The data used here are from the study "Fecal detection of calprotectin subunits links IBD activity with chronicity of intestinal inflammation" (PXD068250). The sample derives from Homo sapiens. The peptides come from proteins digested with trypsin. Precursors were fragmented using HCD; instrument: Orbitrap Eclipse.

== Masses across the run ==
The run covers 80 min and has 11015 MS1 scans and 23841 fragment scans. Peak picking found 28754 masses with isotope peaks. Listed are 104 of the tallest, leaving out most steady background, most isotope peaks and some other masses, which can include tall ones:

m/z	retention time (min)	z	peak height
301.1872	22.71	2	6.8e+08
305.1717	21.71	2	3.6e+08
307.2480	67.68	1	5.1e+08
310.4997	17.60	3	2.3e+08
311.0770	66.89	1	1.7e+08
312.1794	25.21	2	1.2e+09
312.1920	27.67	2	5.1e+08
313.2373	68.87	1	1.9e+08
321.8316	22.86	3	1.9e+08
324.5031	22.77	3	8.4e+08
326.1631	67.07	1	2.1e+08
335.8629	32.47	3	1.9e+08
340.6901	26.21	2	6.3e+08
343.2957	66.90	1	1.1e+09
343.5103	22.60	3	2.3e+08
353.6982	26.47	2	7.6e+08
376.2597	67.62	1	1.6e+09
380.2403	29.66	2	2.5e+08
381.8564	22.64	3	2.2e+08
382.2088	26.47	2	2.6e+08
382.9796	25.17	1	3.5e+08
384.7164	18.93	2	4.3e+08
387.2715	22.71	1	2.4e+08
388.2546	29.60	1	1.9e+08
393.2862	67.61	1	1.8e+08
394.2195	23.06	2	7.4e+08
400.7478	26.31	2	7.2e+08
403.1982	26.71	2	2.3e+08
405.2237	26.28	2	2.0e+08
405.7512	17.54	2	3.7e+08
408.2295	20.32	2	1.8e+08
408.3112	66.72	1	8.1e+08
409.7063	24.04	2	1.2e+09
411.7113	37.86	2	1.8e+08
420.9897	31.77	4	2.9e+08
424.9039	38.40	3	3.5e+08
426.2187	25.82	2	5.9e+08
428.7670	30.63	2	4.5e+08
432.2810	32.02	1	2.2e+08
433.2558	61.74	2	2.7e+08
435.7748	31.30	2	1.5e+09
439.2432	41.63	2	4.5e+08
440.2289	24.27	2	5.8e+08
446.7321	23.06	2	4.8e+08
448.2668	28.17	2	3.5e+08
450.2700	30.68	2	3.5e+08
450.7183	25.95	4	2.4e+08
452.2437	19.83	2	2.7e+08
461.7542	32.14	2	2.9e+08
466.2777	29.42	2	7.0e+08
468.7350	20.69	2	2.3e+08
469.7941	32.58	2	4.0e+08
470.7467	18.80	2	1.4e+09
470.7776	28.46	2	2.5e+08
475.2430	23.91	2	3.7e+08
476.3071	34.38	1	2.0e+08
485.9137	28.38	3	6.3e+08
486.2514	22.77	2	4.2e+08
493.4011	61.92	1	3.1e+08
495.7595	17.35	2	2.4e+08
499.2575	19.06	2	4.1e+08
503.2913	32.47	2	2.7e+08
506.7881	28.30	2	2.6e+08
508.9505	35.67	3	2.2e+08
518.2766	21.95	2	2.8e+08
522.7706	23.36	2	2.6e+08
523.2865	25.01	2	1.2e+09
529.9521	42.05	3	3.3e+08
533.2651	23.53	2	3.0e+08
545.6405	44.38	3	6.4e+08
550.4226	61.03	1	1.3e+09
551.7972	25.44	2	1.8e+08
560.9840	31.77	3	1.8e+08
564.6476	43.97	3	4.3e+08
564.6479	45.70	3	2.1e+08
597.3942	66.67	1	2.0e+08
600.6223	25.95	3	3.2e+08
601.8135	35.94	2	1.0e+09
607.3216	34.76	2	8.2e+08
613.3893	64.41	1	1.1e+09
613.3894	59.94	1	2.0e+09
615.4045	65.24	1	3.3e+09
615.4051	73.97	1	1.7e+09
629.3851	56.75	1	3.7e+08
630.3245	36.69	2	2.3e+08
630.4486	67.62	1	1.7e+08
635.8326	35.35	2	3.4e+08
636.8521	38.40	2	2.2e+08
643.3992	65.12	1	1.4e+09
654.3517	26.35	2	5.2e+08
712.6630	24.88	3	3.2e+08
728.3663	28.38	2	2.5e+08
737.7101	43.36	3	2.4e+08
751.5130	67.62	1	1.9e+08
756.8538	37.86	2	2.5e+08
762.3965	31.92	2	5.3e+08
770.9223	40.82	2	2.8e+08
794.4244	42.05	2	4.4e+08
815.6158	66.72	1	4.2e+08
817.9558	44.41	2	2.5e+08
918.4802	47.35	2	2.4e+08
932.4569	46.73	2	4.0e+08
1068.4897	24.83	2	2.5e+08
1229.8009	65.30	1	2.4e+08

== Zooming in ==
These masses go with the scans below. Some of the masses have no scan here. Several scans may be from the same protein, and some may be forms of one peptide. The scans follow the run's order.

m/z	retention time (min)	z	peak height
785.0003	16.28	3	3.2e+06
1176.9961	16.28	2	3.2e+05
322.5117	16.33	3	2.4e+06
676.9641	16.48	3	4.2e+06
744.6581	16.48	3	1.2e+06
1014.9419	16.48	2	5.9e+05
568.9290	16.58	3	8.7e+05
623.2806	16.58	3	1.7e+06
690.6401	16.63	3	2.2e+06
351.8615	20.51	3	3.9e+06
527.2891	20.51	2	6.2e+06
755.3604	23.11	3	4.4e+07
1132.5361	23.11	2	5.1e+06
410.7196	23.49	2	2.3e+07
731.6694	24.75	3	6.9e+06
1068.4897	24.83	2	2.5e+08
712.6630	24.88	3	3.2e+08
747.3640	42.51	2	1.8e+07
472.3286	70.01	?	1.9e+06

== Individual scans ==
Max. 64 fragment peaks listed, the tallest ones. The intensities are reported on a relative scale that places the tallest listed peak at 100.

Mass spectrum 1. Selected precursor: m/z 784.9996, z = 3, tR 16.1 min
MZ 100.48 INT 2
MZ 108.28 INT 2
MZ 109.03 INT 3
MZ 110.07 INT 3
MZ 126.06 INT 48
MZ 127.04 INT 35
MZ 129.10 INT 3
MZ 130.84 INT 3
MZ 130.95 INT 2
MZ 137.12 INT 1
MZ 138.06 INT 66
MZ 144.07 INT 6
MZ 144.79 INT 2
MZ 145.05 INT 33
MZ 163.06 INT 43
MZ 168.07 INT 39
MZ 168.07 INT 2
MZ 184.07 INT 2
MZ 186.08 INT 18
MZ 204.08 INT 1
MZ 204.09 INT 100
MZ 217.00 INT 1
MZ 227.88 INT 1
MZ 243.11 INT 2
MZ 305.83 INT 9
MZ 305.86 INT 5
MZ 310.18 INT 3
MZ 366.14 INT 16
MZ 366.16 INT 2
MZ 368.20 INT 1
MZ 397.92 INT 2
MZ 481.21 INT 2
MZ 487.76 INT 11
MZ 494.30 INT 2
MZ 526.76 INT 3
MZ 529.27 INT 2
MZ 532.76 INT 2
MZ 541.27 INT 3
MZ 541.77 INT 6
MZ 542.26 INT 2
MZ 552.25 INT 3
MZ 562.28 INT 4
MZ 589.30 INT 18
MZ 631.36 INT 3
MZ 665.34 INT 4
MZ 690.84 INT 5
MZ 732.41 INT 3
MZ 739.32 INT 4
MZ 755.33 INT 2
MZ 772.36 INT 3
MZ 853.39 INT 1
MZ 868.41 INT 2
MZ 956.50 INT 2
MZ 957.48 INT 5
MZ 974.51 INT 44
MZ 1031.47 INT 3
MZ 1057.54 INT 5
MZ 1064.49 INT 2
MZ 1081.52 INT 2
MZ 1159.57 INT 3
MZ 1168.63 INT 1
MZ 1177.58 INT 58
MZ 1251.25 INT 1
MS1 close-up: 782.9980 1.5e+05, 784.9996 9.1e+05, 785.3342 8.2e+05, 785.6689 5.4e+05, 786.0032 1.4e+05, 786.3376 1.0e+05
Fragment assignments:
y2+: 310.18
y4+: 494.30
y5+: 631.36
y6+: 732.41
b2+: 243.11
b4+: 481.21
b5+: 552.25
b6+: 665.34
y1-H2O+: 129.10
ox HexNAc fragment: 138.06
ox HexNAc fragment: 144.07
ox HexNAc-2H2O: 168.07
ox HexNAc-H2O: 186.08
ox HexNAc: 204.09
ox HexHexNAc: 366.14
Y0++: 487.76
Y1++: 589.30
Y2++: 690.84
Y0+: 974.51
Y1+: 1177.58
immonium H: 110.07
Candidate: N(HexNAc2Hex6)QTHAIYK 90%
Source protein: Pancreatic secretory granule membrane major glycoprotein GP2 (GP2, P55259)

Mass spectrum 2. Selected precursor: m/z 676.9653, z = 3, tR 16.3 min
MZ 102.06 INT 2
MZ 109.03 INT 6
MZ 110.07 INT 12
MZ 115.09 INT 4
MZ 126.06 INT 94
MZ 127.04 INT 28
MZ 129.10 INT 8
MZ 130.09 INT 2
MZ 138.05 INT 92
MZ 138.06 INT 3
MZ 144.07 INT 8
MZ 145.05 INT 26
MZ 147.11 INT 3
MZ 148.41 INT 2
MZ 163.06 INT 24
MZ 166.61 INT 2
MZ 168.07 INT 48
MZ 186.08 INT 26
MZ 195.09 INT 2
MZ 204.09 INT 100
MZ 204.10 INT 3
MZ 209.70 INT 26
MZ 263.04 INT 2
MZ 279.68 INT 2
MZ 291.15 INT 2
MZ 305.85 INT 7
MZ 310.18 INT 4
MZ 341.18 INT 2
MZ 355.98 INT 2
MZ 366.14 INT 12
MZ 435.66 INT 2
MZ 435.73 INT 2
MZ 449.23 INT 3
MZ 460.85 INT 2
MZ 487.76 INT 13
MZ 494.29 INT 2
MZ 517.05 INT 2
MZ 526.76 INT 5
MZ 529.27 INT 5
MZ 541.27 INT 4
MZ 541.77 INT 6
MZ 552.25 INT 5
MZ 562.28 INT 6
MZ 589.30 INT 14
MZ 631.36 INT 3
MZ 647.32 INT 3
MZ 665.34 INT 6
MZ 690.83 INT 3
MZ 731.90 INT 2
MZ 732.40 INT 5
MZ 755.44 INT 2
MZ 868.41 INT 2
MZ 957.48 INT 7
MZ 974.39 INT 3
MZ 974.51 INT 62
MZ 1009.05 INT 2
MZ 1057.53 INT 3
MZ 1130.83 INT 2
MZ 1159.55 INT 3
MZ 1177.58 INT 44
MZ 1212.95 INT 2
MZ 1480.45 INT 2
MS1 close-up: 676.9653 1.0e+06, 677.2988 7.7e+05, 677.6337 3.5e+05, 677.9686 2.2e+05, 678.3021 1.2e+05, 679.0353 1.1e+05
Fragment assignments:
y1+: 147.11
y2+: 310.18
y4+: 494.29
y5+: 631.36
y6+: 732.40
b5+: 552.25
b6+: 665.34
y1-H2O+: 129.10
y1-NH3+: 130.09
b6-H2O+: 647.32
ox HexNAc fragment: 138.05
ox HexNAc fragment: 144.07
ox HexNAc-2H2O: 168.07
ox HexNAc-H2O: 186.08
ox HexNAc: 204.09
ox HexHexNAc: 366.14
Y0++: 487.76
Y1++: 589.30
Y2++: 690.83
Y0+: 974.51
Y1+: 1177.58
immonium H: 110.07
Candidate: N(HexNAc2Hex4)QTHAIYK 90%
Source protein: Pancreatic secretory granule membrane major glycoprotein GP2 (GP2, P55259)

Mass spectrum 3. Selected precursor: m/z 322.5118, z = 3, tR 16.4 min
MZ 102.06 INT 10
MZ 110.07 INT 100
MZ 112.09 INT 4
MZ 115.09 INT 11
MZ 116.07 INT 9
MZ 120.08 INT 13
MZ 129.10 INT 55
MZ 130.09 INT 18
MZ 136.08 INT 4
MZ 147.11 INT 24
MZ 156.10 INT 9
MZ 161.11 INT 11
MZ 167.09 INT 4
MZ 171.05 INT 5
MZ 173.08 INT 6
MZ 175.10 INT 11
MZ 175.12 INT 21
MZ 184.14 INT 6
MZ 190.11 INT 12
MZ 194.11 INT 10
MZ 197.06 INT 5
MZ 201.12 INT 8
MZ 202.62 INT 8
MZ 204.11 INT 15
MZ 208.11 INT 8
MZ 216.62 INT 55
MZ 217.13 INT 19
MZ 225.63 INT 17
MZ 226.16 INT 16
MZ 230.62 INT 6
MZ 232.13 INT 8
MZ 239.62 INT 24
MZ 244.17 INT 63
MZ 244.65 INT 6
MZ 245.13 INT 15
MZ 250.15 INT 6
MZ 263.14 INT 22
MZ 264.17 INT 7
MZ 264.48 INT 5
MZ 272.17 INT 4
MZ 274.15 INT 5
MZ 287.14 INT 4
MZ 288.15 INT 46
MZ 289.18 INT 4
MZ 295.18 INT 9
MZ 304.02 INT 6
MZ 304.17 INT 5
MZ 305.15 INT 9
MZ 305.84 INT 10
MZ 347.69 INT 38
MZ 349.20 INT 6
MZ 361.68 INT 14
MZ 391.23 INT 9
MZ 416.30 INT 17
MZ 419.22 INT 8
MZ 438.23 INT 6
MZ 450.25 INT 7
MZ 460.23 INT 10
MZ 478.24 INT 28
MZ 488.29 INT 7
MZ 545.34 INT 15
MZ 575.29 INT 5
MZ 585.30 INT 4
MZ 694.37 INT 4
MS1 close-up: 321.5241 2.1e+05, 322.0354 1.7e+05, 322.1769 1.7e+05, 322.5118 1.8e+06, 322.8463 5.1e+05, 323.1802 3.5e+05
Fragment assignments:
y1+: 147.11
y2+: 244.17
y3+: 391.23
y4+: 488.29
y4++: 244.65
b3+: 478.24
b3++: 239.62
b4+: 575.29
b4++: 288.15
b5++: 361.68
y1-H2O+: 129.10
y1-NH3+: 130.09
y2-H2O+: 226.16
b3-H2O+: 460.23
b3-H2O++: 230.62
a3+: 450.25
immonium F: 120.08
immonium Y: 136.08
Candidate: WKYPFPK 75%; or something unlisted 25%
Source protein: Serine/threonine-protein kinase/endoribonuclease IRE1 (ERN1, O75460), if the peptide is right

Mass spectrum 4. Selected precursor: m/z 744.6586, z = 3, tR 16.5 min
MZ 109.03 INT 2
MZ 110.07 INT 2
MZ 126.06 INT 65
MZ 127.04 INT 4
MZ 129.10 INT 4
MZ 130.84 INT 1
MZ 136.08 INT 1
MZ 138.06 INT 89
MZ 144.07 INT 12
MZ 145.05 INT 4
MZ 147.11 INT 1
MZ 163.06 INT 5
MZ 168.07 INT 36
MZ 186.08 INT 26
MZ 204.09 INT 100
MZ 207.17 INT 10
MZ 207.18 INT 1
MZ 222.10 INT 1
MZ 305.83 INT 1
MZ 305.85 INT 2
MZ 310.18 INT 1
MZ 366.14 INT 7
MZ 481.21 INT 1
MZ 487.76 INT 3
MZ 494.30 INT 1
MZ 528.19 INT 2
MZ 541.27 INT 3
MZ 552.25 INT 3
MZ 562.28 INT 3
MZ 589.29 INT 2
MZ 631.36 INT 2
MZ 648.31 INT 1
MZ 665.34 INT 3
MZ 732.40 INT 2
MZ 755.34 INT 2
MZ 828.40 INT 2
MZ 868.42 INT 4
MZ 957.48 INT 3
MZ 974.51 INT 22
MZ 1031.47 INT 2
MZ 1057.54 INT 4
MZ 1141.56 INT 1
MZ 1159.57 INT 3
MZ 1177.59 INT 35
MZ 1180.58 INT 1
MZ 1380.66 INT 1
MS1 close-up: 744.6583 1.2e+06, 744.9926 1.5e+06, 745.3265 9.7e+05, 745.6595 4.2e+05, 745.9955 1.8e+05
Fragment assignments:
y1+: 147.11
y2+: 310.18
y4+: 494.30
y5+: 631.36
y6+: 732.40
b4+: 481.21
b5+: 552.25
b6+: 665.34
b7+: 828.40
y1-H2O+: 129.10
b6-NH3+: 648.31
ox HexNAc fragment: 138.06
ox HexNAc fragment: 144.07
ox HexNAc-2H2O: 168.07
ox HexNAc-H2O: 186.08
ox HexNAc: 204.09
ox HexHexNAc: 366.14
Y0++: 487.76
ox Hex2HexNAc: 528.19
Y1++: 589.29
Y0+: 974.51
Y1+: 1177.59
Y2+: 1380.66
immonium H: 110.07
immonium Y: 136.08
Candidate: N(HexNAc3Hex4)QTHAIYK 90%
Source protein: Pancreatic secretory granule membrane major glycoprotein GP2 (GP2, P55259)

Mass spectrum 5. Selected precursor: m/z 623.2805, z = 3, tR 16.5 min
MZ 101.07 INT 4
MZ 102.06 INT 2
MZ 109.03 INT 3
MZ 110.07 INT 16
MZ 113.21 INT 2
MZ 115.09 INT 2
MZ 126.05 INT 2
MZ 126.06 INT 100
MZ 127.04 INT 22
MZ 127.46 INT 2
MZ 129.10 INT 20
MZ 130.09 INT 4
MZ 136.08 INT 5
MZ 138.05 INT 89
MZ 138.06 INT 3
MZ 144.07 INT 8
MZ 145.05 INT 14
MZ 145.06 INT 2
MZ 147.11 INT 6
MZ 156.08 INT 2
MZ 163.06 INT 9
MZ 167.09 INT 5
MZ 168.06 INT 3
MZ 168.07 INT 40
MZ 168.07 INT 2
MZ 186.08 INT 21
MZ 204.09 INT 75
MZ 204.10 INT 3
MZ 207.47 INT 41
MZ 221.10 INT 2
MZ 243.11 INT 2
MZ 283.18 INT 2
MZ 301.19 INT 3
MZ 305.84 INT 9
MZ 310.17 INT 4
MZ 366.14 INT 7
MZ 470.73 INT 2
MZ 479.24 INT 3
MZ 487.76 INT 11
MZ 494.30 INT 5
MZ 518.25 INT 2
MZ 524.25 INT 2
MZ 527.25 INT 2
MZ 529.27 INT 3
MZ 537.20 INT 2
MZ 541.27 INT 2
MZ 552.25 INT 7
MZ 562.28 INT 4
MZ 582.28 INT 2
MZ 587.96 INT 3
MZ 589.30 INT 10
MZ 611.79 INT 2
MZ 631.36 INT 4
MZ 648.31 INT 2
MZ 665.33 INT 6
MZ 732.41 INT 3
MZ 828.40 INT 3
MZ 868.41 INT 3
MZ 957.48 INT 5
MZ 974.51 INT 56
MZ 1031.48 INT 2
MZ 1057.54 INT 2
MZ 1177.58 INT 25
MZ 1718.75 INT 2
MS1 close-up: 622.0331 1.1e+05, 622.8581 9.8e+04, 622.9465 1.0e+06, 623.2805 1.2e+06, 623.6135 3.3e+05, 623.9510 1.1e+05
Fragment assignments:
y1+: 147.11
y2+: 310.17
y4+: 494.30
y5+: 631.36
y6+: 732.41
b2+: 243.11
b5+: 552.25
b6+: 665.33
b7+: 828.40
y1-H2O+: 129.10
y1-NH3+: 130.09
b6-NH3+: 648.31
ox HexNAc fragment: 138.05
ox HexNAc fragment: 144.07
ox HexNAc-2H2O: 168.07
ox HexNAc-H2O: 186.08
ox HexNAc: 204.09
ox HexHexNAc: 366.14
Y0++: 487.76
Y1++: 589.30
Y0+: 974.51
Y1+: 1177.58
immonium Q: 101.07
immonium H: 110.07
immonium Y: 136.08
Candidate: N(HexNAc2Hex3)QTHAIYK picked at isotope +1 90%
Source protein: Pancreatic secretory granule membrane major glycoprotein GP2 (GP2, P55259)

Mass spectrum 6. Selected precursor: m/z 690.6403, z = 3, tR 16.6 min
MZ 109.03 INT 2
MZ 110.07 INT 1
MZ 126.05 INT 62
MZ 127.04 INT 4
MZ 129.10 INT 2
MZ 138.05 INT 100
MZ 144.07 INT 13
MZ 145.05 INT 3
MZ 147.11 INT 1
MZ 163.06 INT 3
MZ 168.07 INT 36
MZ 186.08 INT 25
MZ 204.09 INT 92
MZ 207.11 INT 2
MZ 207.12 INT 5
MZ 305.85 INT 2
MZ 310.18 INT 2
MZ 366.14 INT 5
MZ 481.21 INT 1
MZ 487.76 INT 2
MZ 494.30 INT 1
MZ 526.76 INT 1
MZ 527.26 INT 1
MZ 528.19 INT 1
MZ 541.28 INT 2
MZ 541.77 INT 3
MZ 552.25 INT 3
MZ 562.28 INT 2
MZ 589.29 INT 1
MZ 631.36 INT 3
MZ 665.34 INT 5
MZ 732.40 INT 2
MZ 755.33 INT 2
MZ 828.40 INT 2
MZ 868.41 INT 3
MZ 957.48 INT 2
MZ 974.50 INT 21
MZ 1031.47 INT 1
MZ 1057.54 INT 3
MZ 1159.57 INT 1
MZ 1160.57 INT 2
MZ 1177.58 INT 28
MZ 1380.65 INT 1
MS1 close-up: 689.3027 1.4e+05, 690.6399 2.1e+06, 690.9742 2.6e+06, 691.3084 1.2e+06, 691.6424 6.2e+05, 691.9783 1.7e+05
Fragment assignments:
y1+: 147.11
y2+: 310.18
y4+: 494.30
y5+: 631.36
y6+: 732.40
b4+: 481.21
b5+: 552.25
b6+: 665.34
b7+: 828.40
y1-H2O+: 129.10
ox HexNAc fragment: 138.05
ox HexNAc fragment: 144.07
ox HexNAc-2H2O: 168.07
ox HexNAc-H2O: 186.08
ox HexNAc: 204.09
ox HexHexNAc: 366.14
Y0++: 487.76
ox Hex2HexNAc: 528.19
Y1++: 589.29
Y0+: 974.50
Y1+: 1177.58
Y2+: 1380.65
immonium H: 110.07
Candidate: N(HexNAc3Hex3)QTHAIYK 90%
Source protein: Pancreatic secretory granule membrane major glycoprotein GP2 (GP2, P55259)

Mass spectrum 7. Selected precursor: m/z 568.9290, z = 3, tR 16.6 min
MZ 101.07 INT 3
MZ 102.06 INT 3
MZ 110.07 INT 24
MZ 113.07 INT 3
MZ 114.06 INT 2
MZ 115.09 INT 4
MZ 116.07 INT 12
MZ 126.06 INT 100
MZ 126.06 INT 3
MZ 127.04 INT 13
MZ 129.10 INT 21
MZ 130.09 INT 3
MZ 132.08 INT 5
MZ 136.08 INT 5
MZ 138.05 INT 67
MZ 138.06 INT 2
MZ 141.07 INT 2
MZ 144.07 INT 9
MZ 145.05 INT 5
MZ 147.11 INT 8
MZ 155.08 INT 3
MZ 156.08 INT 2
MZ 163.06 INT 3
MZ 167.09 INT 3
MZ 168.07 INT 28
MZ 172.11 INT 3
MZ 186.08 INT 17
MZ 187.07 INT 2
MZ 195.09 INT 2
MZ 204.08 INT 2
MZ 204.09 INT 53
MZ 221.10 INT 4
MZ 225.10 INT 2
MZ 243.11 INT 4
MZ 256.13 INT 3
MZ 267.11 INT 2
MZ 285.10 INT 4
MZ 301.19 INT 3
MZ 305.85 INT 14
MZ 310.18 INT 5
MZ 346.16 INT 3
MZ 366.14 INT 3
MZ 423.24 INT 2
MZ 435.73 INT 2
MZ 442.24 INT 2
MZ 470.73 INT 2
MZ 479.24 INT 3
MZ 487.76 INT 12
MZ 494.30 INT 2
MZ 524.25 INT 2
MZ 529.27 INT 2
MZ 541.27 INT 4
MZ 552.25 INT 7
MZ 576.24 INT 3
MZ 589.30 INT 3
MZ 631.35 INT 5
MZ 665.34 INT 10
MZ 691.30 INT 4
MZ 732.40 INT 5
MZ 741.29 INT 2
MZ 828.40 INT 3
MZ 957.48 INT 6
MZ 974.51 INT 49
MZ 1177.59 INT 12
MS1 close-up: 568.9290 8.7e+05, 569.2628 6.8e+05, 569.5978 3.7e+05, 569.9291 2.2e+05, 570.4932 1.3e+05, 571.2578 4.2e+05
Fragment assignments:
y1+: 147.11
y2+: 310.18
y4+: 494.30
y5+: 631.35
y6+: 732.40
b2+: 243.11
b5+: 552.25
b6+: 665.34
b7+: 828.40
y1-H2O+: 129.10
y1-NH3+: 130.09
b2-H2O+: 225.10
ox HexNAc fragment: 138.05
ox HexNAc fragment: 144.07
ox HexNAc-2H2O: 168.07
ox HexNAc-H2O: 186.08
ox HexNAc: 204.09
ox HexHexNAc: 366.14
Y0++: 487.76
Y1++: 589.30
Y0+: 974.51
Y1+: 1177.59
internal THAI: 423.24
immonium Q: 101.07
immonium H: 110.07
immonium Y: 136.08
Candidate: N(HexNAc2Hex2)QTHAIYK 90%
Source protein: Pancreatic secretory granule membrane major glycoprotein GP2 (GP2, P55259)

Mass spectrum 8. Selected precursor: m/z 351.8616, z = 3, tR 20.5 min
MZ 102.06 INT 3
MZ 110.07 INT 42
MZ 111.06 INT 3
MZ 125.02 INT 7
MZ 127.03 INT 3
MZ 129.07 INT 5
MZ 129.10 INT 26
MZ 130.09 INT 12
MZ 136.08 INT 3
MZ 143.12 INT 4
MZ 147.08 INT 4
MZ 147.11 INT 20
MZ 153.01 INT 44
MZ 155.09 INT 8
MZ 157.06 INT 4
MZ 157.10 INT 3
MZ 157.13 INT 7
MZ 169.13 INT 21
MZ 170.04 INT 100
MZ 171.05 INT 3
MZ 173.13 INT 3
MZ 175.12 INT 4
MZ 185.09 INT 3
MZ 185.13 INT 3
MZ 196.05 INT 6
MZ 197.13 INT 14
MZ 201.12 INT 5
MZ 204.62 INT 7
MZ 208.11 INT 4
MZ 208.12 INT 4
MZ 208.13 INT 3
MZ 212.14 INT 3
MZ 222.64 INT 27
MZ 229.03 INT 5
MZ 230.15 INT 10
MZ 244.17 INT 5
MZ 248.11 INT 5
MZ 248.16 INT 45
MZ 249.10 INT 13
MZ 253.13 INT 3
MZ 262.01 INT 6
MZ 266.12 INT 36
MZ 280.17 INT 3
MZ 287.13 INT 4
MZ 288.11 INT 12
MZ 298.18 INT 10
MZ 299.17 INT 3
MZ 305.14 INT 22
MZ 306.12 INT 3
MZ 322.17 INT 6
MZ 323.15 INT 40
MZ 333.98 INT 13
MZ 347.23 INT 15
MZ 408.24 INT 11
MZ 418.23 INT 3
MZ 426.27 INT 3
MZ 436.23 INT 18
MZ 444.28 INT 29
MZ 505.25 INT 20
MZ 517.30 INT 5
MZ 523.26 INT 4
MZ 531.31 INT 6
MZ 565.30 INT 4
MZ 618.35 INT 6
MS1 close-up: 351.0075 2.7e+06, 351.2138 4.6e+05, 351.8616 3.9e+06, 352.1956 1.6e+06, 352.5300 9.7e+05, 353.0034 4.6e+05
Fragment assignments:
y1+: 147.11
y2+: 248.16
y3+: 347.23
y4+: 444.28
y4++: 222.64
y5+: 531.31
y6+: 618.35
b2+: 266.12
b3+: 323.15
b4+: 436.23
b5+: 523.26
y1-H2O+: 129.10
y1-NH3+: 130.09
y2-H2O+: 230.15
y4-H2O+: 426.27
b2-H2O+: 248.11
b2-NH3+: 249.10
b3-H2O+: 305.14
b3-NH3+: 306.12
b5-H2O+: 505.25
b5-H2O++: 253.13
a4+: 408.24
internal SP-CO: 157.10
internal PV-CO: 169.13
internal LS-CO: 173.13
internal SP: 185.09
internal PV: 197.13
internal LS: 201.12
internal PVT-H2O: 280.17
internal PVT: 298.18
internal QGL: 299.17
immonium H: 110.07
Candidate: HQGLSSPVTK 99%
Source protein: Immunoglobulin kappa light chain (P0DOX7) (or a close relative)

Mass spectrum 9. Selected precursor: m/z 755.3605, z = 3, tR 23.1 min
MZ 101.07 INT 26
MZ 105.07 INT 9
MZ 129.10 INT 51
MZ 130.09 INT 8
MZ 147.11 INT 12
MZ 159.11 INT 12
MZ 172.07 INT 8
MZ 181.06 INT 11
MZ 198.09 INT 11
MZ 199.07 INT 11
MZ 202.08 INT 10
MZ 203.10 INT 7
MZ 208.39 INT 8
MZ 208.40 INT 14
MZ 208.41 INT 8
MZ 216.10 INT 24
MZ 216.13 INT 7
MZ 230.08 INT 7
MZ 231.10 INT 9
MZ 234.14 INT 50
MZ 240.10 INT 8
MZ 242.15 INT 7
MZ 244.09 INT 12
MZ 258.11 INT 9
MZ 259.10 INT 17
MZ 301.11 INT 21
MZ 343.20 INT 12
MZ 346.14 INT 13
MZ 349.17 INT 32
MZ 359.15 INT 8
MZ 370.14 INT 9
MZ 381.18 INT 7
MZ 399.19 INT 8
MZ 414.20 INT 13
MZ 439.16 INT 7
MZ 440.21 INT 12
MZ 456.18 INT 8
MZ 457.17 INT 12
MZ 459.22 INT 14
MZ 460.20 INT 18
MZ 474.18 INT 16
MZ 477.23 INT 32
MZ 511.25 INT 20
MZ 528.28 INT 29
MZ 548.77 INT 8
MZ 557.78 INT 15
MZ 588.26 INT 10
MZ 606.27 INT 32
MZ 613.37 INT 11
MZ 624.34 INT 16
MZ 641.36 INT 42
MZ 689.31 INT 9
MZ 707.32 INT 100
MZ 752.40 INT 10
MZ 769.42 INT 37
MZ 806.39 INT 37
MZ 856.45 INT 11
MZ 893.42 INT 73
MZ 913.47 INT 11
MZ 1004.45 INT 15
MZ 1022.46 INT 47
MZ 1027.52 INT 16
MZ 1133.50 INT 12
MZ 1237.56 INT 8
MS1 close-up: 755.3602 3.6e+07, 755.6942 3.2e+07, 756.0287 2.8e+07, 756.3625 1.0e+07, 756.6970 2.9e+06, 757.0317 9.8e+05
Fragment assignments:
y1+: 147.11
y2+: 234.14
y3+: 349.17
y4+: 477.23
y5+: 606.27
y6+: 707.32
y7+: 806.39
y8+: 893.42
y9+: 1022.46
y11+: 1237.56
b3+: 343.20
b5+: 528.28
b6+: 641.36
b7+: 769.42
b8+: 856.45
b9+: 913.47
b10+: 1027.52
b11++: 557.78
y1-H2O+: 129.10
y1-NH3+: 130.09
y2-H2O+: 216.13
y4-H2O+: 459.22
y4-NH3+: 460.20
y5-H2O+: 588.26
y6-H2O+: 689.31
y9-H2O+: 1004.45
y10-NH3+: 1133.50
b4-NH3+: 440.21
b5-NH3+: 511.25
b6-NH3+: 624.34
b7-NH3+: 752.40
b11-H2O++: 548.77
a6+: 613.37
internal GN: 172.07
internal QS-H2O: 198.09
internal NS: 202.08
internal TE-CO: 203.10
internal QS: 216.10
internal DN: 230.08
internal TE: 231.10
internal QE-H2O: 240.10
internal LQ: 242.15
internal QD: 244.09
internal QE: 258.11
internal SGN: 259.10
internal DNA: 301.11
internal SGNS: 346.14
internal TEQ: 359.15
internal DNAL: 414.20
internal TEQD: 474.18
immonium Q: 101.07
Candidate: KVDNALQSGNSQESVTEQDSK 99%
Source protein: Immunoglobulin kappa light chain (P0DOX7) (or a close relative)

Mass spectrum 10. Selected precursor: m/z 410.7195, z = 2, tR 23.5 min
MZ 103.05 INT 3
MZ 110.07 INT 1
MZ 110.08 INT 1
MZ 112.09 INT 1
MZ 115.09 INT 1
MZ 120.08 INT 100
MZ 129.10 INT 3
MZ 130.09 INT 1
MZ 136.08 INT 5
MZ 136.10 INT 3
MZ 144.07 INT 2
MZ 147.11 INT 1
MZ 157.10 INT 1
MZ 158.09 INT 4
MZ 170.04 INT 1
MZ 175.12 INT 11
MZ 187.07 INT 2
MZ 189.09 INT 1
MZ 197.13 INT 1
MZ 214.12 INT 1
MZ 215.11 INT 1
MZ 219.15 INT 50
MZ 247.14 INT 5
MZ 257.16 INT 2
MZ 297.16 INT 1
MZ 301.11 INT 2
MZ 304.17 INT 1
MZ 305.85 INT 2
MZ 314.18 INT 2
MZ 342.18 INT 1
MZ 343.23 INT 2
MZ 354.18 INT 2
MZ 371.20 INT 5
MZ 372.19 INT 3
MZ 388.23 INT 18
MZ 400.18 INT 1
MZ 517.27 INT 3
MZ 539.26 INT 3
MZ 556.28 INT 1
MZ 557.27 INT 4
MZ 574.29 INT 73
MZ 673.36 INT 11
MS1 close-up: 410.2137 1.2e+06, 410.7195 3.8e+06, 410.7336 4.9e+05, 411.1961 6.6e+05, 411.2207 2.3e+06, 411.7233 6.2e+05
Fragment assignments:
y1+: 175.12
y4+: 388.23
y5+: 517.27
y6+: 574.29
y7+: 673.36
b2+: 247.14
b3+: 304.17
y1-NH3+: 158.09
y2-NH3+: 257.16
y3-NH3+: 314.18
y4-NH3+: 371.20
y6-H2O+: 556.28
y6-NH3+: 557.27
a2+: 219.15
internal VG-CO: 129.10
internal VG: 157.10
internal GE: 187.07
internal GGV: 214.12
internal GEGG: 301.11
immonium R-NH3: 112.09
immonium F: 120.08
Candidate: FVGEGGVR 99%
Source protein: Pancreatic secretory granule membrane major glycoprotein GP2 (GP2, P55259)

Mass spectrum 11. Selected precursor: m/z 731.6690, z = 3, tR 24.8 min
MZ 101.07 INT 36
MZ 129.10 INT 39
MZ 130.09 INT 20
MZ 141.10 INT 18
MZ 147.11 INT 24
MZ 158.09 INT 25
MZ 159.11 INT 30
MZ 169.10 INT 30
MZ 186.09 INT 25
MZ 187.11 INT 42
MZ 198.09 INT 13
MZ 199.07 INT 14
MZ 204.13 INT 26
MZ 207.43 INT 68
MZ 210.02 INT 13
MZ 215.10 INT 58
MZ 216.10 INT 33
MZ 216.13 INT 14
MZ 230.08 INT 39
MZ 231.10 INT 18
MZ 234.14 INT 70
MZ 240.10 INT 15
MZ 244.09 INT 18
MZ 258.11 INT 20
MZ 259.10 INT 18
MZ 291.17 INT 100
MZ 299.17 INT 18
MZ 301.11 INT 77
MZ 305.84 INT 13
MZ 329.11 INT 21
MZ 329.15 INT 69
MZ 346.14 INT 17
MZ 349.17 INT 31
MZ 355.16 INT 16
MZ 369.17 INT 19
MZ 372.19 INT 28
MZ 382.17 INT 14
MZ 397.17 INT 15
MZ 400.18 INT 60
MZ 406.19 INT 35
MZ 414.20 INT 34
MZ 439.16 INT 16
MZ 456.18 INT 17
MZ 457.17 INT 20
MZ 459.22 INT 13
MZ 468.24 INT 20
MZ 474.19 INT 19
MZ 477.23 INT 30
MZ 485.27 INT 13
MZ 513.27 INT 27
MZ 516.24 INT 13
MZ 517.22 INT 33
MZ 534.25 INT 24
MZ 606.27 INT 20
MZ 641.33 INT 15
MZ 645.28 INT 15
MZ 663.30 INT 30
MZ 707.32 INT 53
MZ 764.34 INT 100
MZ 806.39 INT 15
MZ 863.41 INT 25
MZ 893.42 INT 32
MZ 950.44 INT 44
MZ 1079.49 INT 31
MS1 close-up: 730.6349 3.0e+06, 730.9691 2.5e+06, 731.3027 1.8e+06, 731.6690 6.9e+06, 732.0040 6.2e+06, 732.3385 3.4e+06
Fragment assignments:
y1+: 147.11
y2+: 234.14
y3+: 406.19
y4+: 534.25
y5+: 663.30
y6+: 764.34
y7+: 863.41
y8+: 950.44
y9+: 1079.49
b2+: 215.10
b3+: 329.15
b4+: 400.18
b5+: 513.27
b6+: 641.33
y1-H2O+: 129.10
y1-NH3+: 130.09
y2-H2O+: 216.13
y4-H2O+: 516.24
y4-NH3+: 517.22
y5-H2O+: 645.28
b4-H2O+: 382.17
a2+: 187.11
a4+: 372.19
a5+: 485.27
internal SGN: 259.10
internal NAL: 299.17
internal DNA: 301.11
internal SGNS: 346.14
internal DNAL: 414.20
immonium Q: 101.07
Candidate: VDNALQSGNSQESVTEQD(cam)SK 65%; or VDNALQSGNSQESVTE(cam)QDSK 5%; or something unlisted 30%
These differ only in where the modification sits.
Source protein: Immunoglobulin kappa light chain (P0DOX7) (or a close relative), if the peptide is right

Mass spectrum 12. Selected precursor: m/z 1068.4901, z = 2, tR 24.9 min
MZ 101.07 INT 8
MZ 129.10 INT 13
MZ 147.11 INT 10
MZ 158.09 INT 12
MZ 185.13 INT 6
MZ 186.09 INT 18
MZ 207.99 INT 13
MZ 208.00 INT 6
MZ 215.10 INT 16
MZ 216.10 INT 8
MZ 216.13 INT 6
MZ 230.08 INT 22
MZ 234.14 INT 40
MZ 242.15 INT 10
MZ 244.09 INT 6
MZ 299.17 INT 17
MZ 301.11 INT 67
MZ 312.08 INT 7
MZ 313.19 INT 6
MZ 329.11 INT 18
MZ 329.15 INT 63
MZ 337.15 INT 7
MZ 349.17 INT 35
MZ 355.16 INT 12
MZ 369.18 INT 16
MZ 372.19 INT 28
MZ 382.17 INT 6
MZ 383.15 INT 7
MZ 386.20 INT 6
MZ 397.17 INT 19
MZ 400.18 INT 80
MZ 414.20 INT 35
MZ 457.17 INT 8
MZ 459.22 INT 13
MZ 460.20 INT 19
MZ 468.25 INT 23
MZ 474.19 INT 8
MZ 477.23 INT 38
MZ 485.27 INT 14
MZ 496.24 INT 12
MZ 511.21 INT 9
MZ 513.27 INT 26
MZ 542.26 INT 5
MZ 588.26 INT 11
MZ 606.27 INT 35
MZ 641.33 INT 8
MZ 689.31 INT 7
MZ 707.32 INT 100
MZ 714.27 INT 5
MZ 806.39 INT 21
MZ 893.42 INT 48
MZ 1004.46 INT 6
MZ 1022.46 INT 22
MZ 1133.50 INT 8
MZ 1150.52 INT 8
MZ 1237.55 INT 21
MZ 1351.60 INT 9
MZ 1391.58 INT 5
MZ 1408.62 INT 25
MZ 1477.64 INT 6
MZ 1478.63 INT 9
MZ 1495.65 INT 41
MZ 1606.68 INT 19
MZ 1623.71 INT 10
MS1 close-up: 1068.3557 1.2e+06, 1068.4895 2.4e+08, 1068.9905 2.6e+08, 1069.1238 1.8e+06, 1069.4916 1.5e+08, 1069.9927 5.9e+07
Against scan 9, this peptide measures about 128.09 Da lighter. The peaks in common include scan 9's y3+, y4+, y5+, y6+, y7+, y8+, y9+ and y11+. Moved by the same mass: scan 9's b3+ to 215.10 (b2+ here), b5+ to 400.18 (b4+ here), b6+ to 513.27 (b5+ here), b7+ to 641.33 (b6+ here).
Fragment assignments:
y1+: 147.11
y2+: 234.14
y3+: 349.17
y4+: 477.23
y5+: 606.27
y6+: 707.32
y7+: 806.39
y8+: 893.42
y9+: 1022.46
y10+: 1150.52
y11+: 1237.55
y12+: 1351.60
y13+: 1408.62
y14+: 1495.65
y15+: 1623.71
b2+: 215.10
b3+: 329.15
b4+: 400.18
b5+: 513.27
b6+: 641.33
y1-H2O+: 129.10
y2-H2O+: 216.13
y4-H2O+: 459.22
y4-NH3+: 460.20
y5-H2O+: 588.26
y6-H2O+: 689.31
y9-H2O+: 1004.46
y10-NH3+: 1133.50
y13-NH3+: 1391.58
y14-H2O+: 1477.64
y14-NH3+: 1478.63
y15-NH3+: 1606.68
b4-H2O+: 382.17
b4-NH3+: 383.15
b5-NH3+: 496.24
a4+: 372.19
a5+: 485.27
internal NA-CO: 158.09
internal AL: 185.13
internal NA: 186.09
internal QS: 216.10
internal DN: 230.08
internal LQ: 242.15
internal QD: 244.09
internal NAL: 299.17
internal DNA: 301.11
internal ALQ: 313.19
internal LQSG: 386.20
internal DNAL: 414.20
internal TEQD: 474.19
immonium Q: 101.07
Candidate: VDNALQSGNSQESVTEQDSK 99%
Source protein: Immunoglobulin kappa light chain (P0DOX7) (or a close relative)

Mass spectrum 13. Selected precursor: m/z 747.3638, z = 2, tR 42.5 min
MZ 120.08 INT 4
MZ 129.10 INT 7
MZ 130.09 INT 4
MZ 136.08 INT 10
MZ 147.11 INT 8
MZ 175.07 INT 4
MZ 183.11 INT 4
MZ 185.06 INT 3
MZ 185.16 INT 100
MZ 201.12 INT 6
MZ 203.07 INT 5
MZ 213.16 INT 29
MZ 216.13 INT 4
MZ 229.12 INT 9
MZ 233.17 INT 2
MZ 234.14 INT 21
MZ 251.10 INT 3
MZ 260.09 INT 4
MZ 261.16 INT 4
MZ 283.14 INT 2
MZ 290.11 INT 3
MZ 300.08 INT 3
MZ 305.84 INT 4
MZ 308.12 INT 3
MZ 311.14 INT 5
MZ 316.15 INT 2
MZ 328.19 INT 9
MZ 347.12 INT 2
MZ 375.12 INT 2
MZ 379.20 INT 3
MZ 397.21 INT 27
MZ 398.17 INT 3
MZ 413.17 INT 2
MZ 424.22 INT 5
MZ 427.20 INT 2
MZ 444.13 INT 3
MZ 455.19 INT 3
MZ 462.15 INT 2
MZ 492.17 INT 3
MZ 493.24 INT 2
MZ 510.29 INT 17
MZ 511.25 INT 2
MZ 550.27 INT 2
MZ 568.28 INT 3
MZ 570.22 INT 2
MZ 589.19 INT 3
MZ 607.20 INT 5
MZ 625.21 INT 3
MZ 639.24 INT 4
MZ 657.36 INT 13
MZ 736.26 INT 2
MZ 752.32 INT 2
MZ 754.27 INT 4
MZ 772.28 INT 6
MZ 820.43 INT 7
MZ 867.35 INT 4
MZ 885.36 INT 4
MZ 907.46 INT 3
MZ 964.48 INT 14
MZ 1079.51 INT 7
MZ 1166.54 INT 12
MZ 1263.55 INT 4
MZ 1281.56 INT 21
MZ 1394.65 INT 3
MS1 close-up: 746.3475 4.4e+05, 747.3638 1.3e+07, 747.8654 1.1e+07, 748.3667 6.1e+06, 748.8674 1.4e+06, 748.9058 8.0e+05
Fragment assignments:
y1+: 147.11
y2+: 234.14
y3+: 397.21
y4+: 510.29
y5+: 657.36
y6+: 820.43
y7+: 907.46
y8+: 964.48
y9+: 1079.51
y10+: 1166.54
y11+: 1281.56
y12+: 1394.65
b2+: 213.16
b3+: 328.19
y1-H2O+: 129.10
y1-NH3+: 130.09
y2-H2O+: 216.13
y3-H2O+: 379.20
y11-H2O+: 1263.55
a2+: 185.16
internal DS-CO: 175.07
internal DS-H2O: 185.06
internal LD-CO: 201.12
internal DS: 203.07
internal LD: 229.12
internal FI-CO: 233.17
internal SY: 251.10
internal SDG: 260.09
internal FI: 261.16
internal YF-CO: 283.14
internal GSY-H2O: 290.11
internal GSY: 308.12
internal YF: 311.14
internal LDS: 316.15
internal SDGS: 347.12
internal DSDG: 375.12
internal SYF: 398.17
internal YFI: 424.22
internal GSYF: 455.19
internal SYFI: 511.25
immonium F: 120.08
immonium Y: 136.08
Candidate: VLDSDGSYFIYSK 99%

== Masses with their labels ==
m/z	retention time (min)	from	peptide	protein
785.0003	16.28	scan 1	N(HexNAc2Hex6)QTHAIYK	GP2
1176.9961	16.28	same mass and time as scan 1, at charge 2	N(HexNAc2Hex6)QTHAIYK	GP2
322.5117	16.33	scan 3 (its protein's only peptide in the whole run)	WKYPFPK (uncertain)	ERN1, if the peptide is right (rests on one peptide)
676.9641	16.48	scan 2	N(HexNAc2Hex4)QTHAIYK	GP2
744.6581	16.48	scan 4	N(HexNAc3Hex4)QTHAIYK	GP2
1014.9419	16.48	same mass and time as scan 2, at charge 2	N(HexNAc2Hex4)QTHAIYK	GP2
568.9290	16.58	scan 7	N(HexNAc2Hex2)QTHAIYK	GP2
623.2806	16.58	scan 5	N(HexNAc2Hex3)QTHAIYK picked at isotope +1	GP2
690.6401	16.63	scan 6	N(HexNAc3Hex3)QTHAIYK	GP2
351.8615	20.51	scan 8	HQGLSSPVTK	Immunoglobulin kappa light chain (P0DOX7) (or a close relative)
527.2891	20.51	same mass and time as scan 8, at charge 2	HQGLSSPVTK	Immunoglobulin kappa light chain (P0DOX7) (or a close relative)
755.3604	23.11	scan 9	KVDNALQSGNSQESVTEQDSK	Immunoglobulin kappa light chain (P0DOX7) (or a close relative)
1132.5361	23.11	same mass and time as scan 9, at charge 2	KVDNALQSGNSQESVTEQDSK	Immunoglobulin kappa light chain (P0DOX7) (or a close relative)
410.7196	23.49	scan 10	FVGEGGVR	GP2
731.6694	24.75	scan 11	VDNALQSGNSQESVTEQD(cam)SK (uncertain)	Immunoglobulin kappa light chain (P0DOX7) (or a close relative), if the peptide is right
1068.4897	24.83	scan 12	VDNALQSGNSQESVTEQDSK	Immunoglobulin kappa light chain (P0DOX7) (or a close relative)
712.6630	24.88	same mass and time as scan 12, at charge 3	VDNALQSGNSQESVTEQDSK	Immunoglobulin kappa light chain (P0DOX7) (or a close relative)
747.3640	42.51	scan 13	VLDSDGSYFIYSK	-
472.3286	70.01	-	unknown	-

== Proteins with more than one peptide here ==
- Scans 1, 2, 4, 5, 6, 7 and 10: 2 peptides of Pancreatic secretory granule membrane major glycoprotein GP2 (GP2, P55259). These scans cover residues 95-102 and 291-298 of its 537 residues.
- Scans 8, 9 and 12: 3 peptides of Immunoglobulin kappa light chain (P0DOX7). These scans cover residues 149-169 and 198-207 of its 214 residues. Each could also come from a close relative. Scan 11 may belong here too.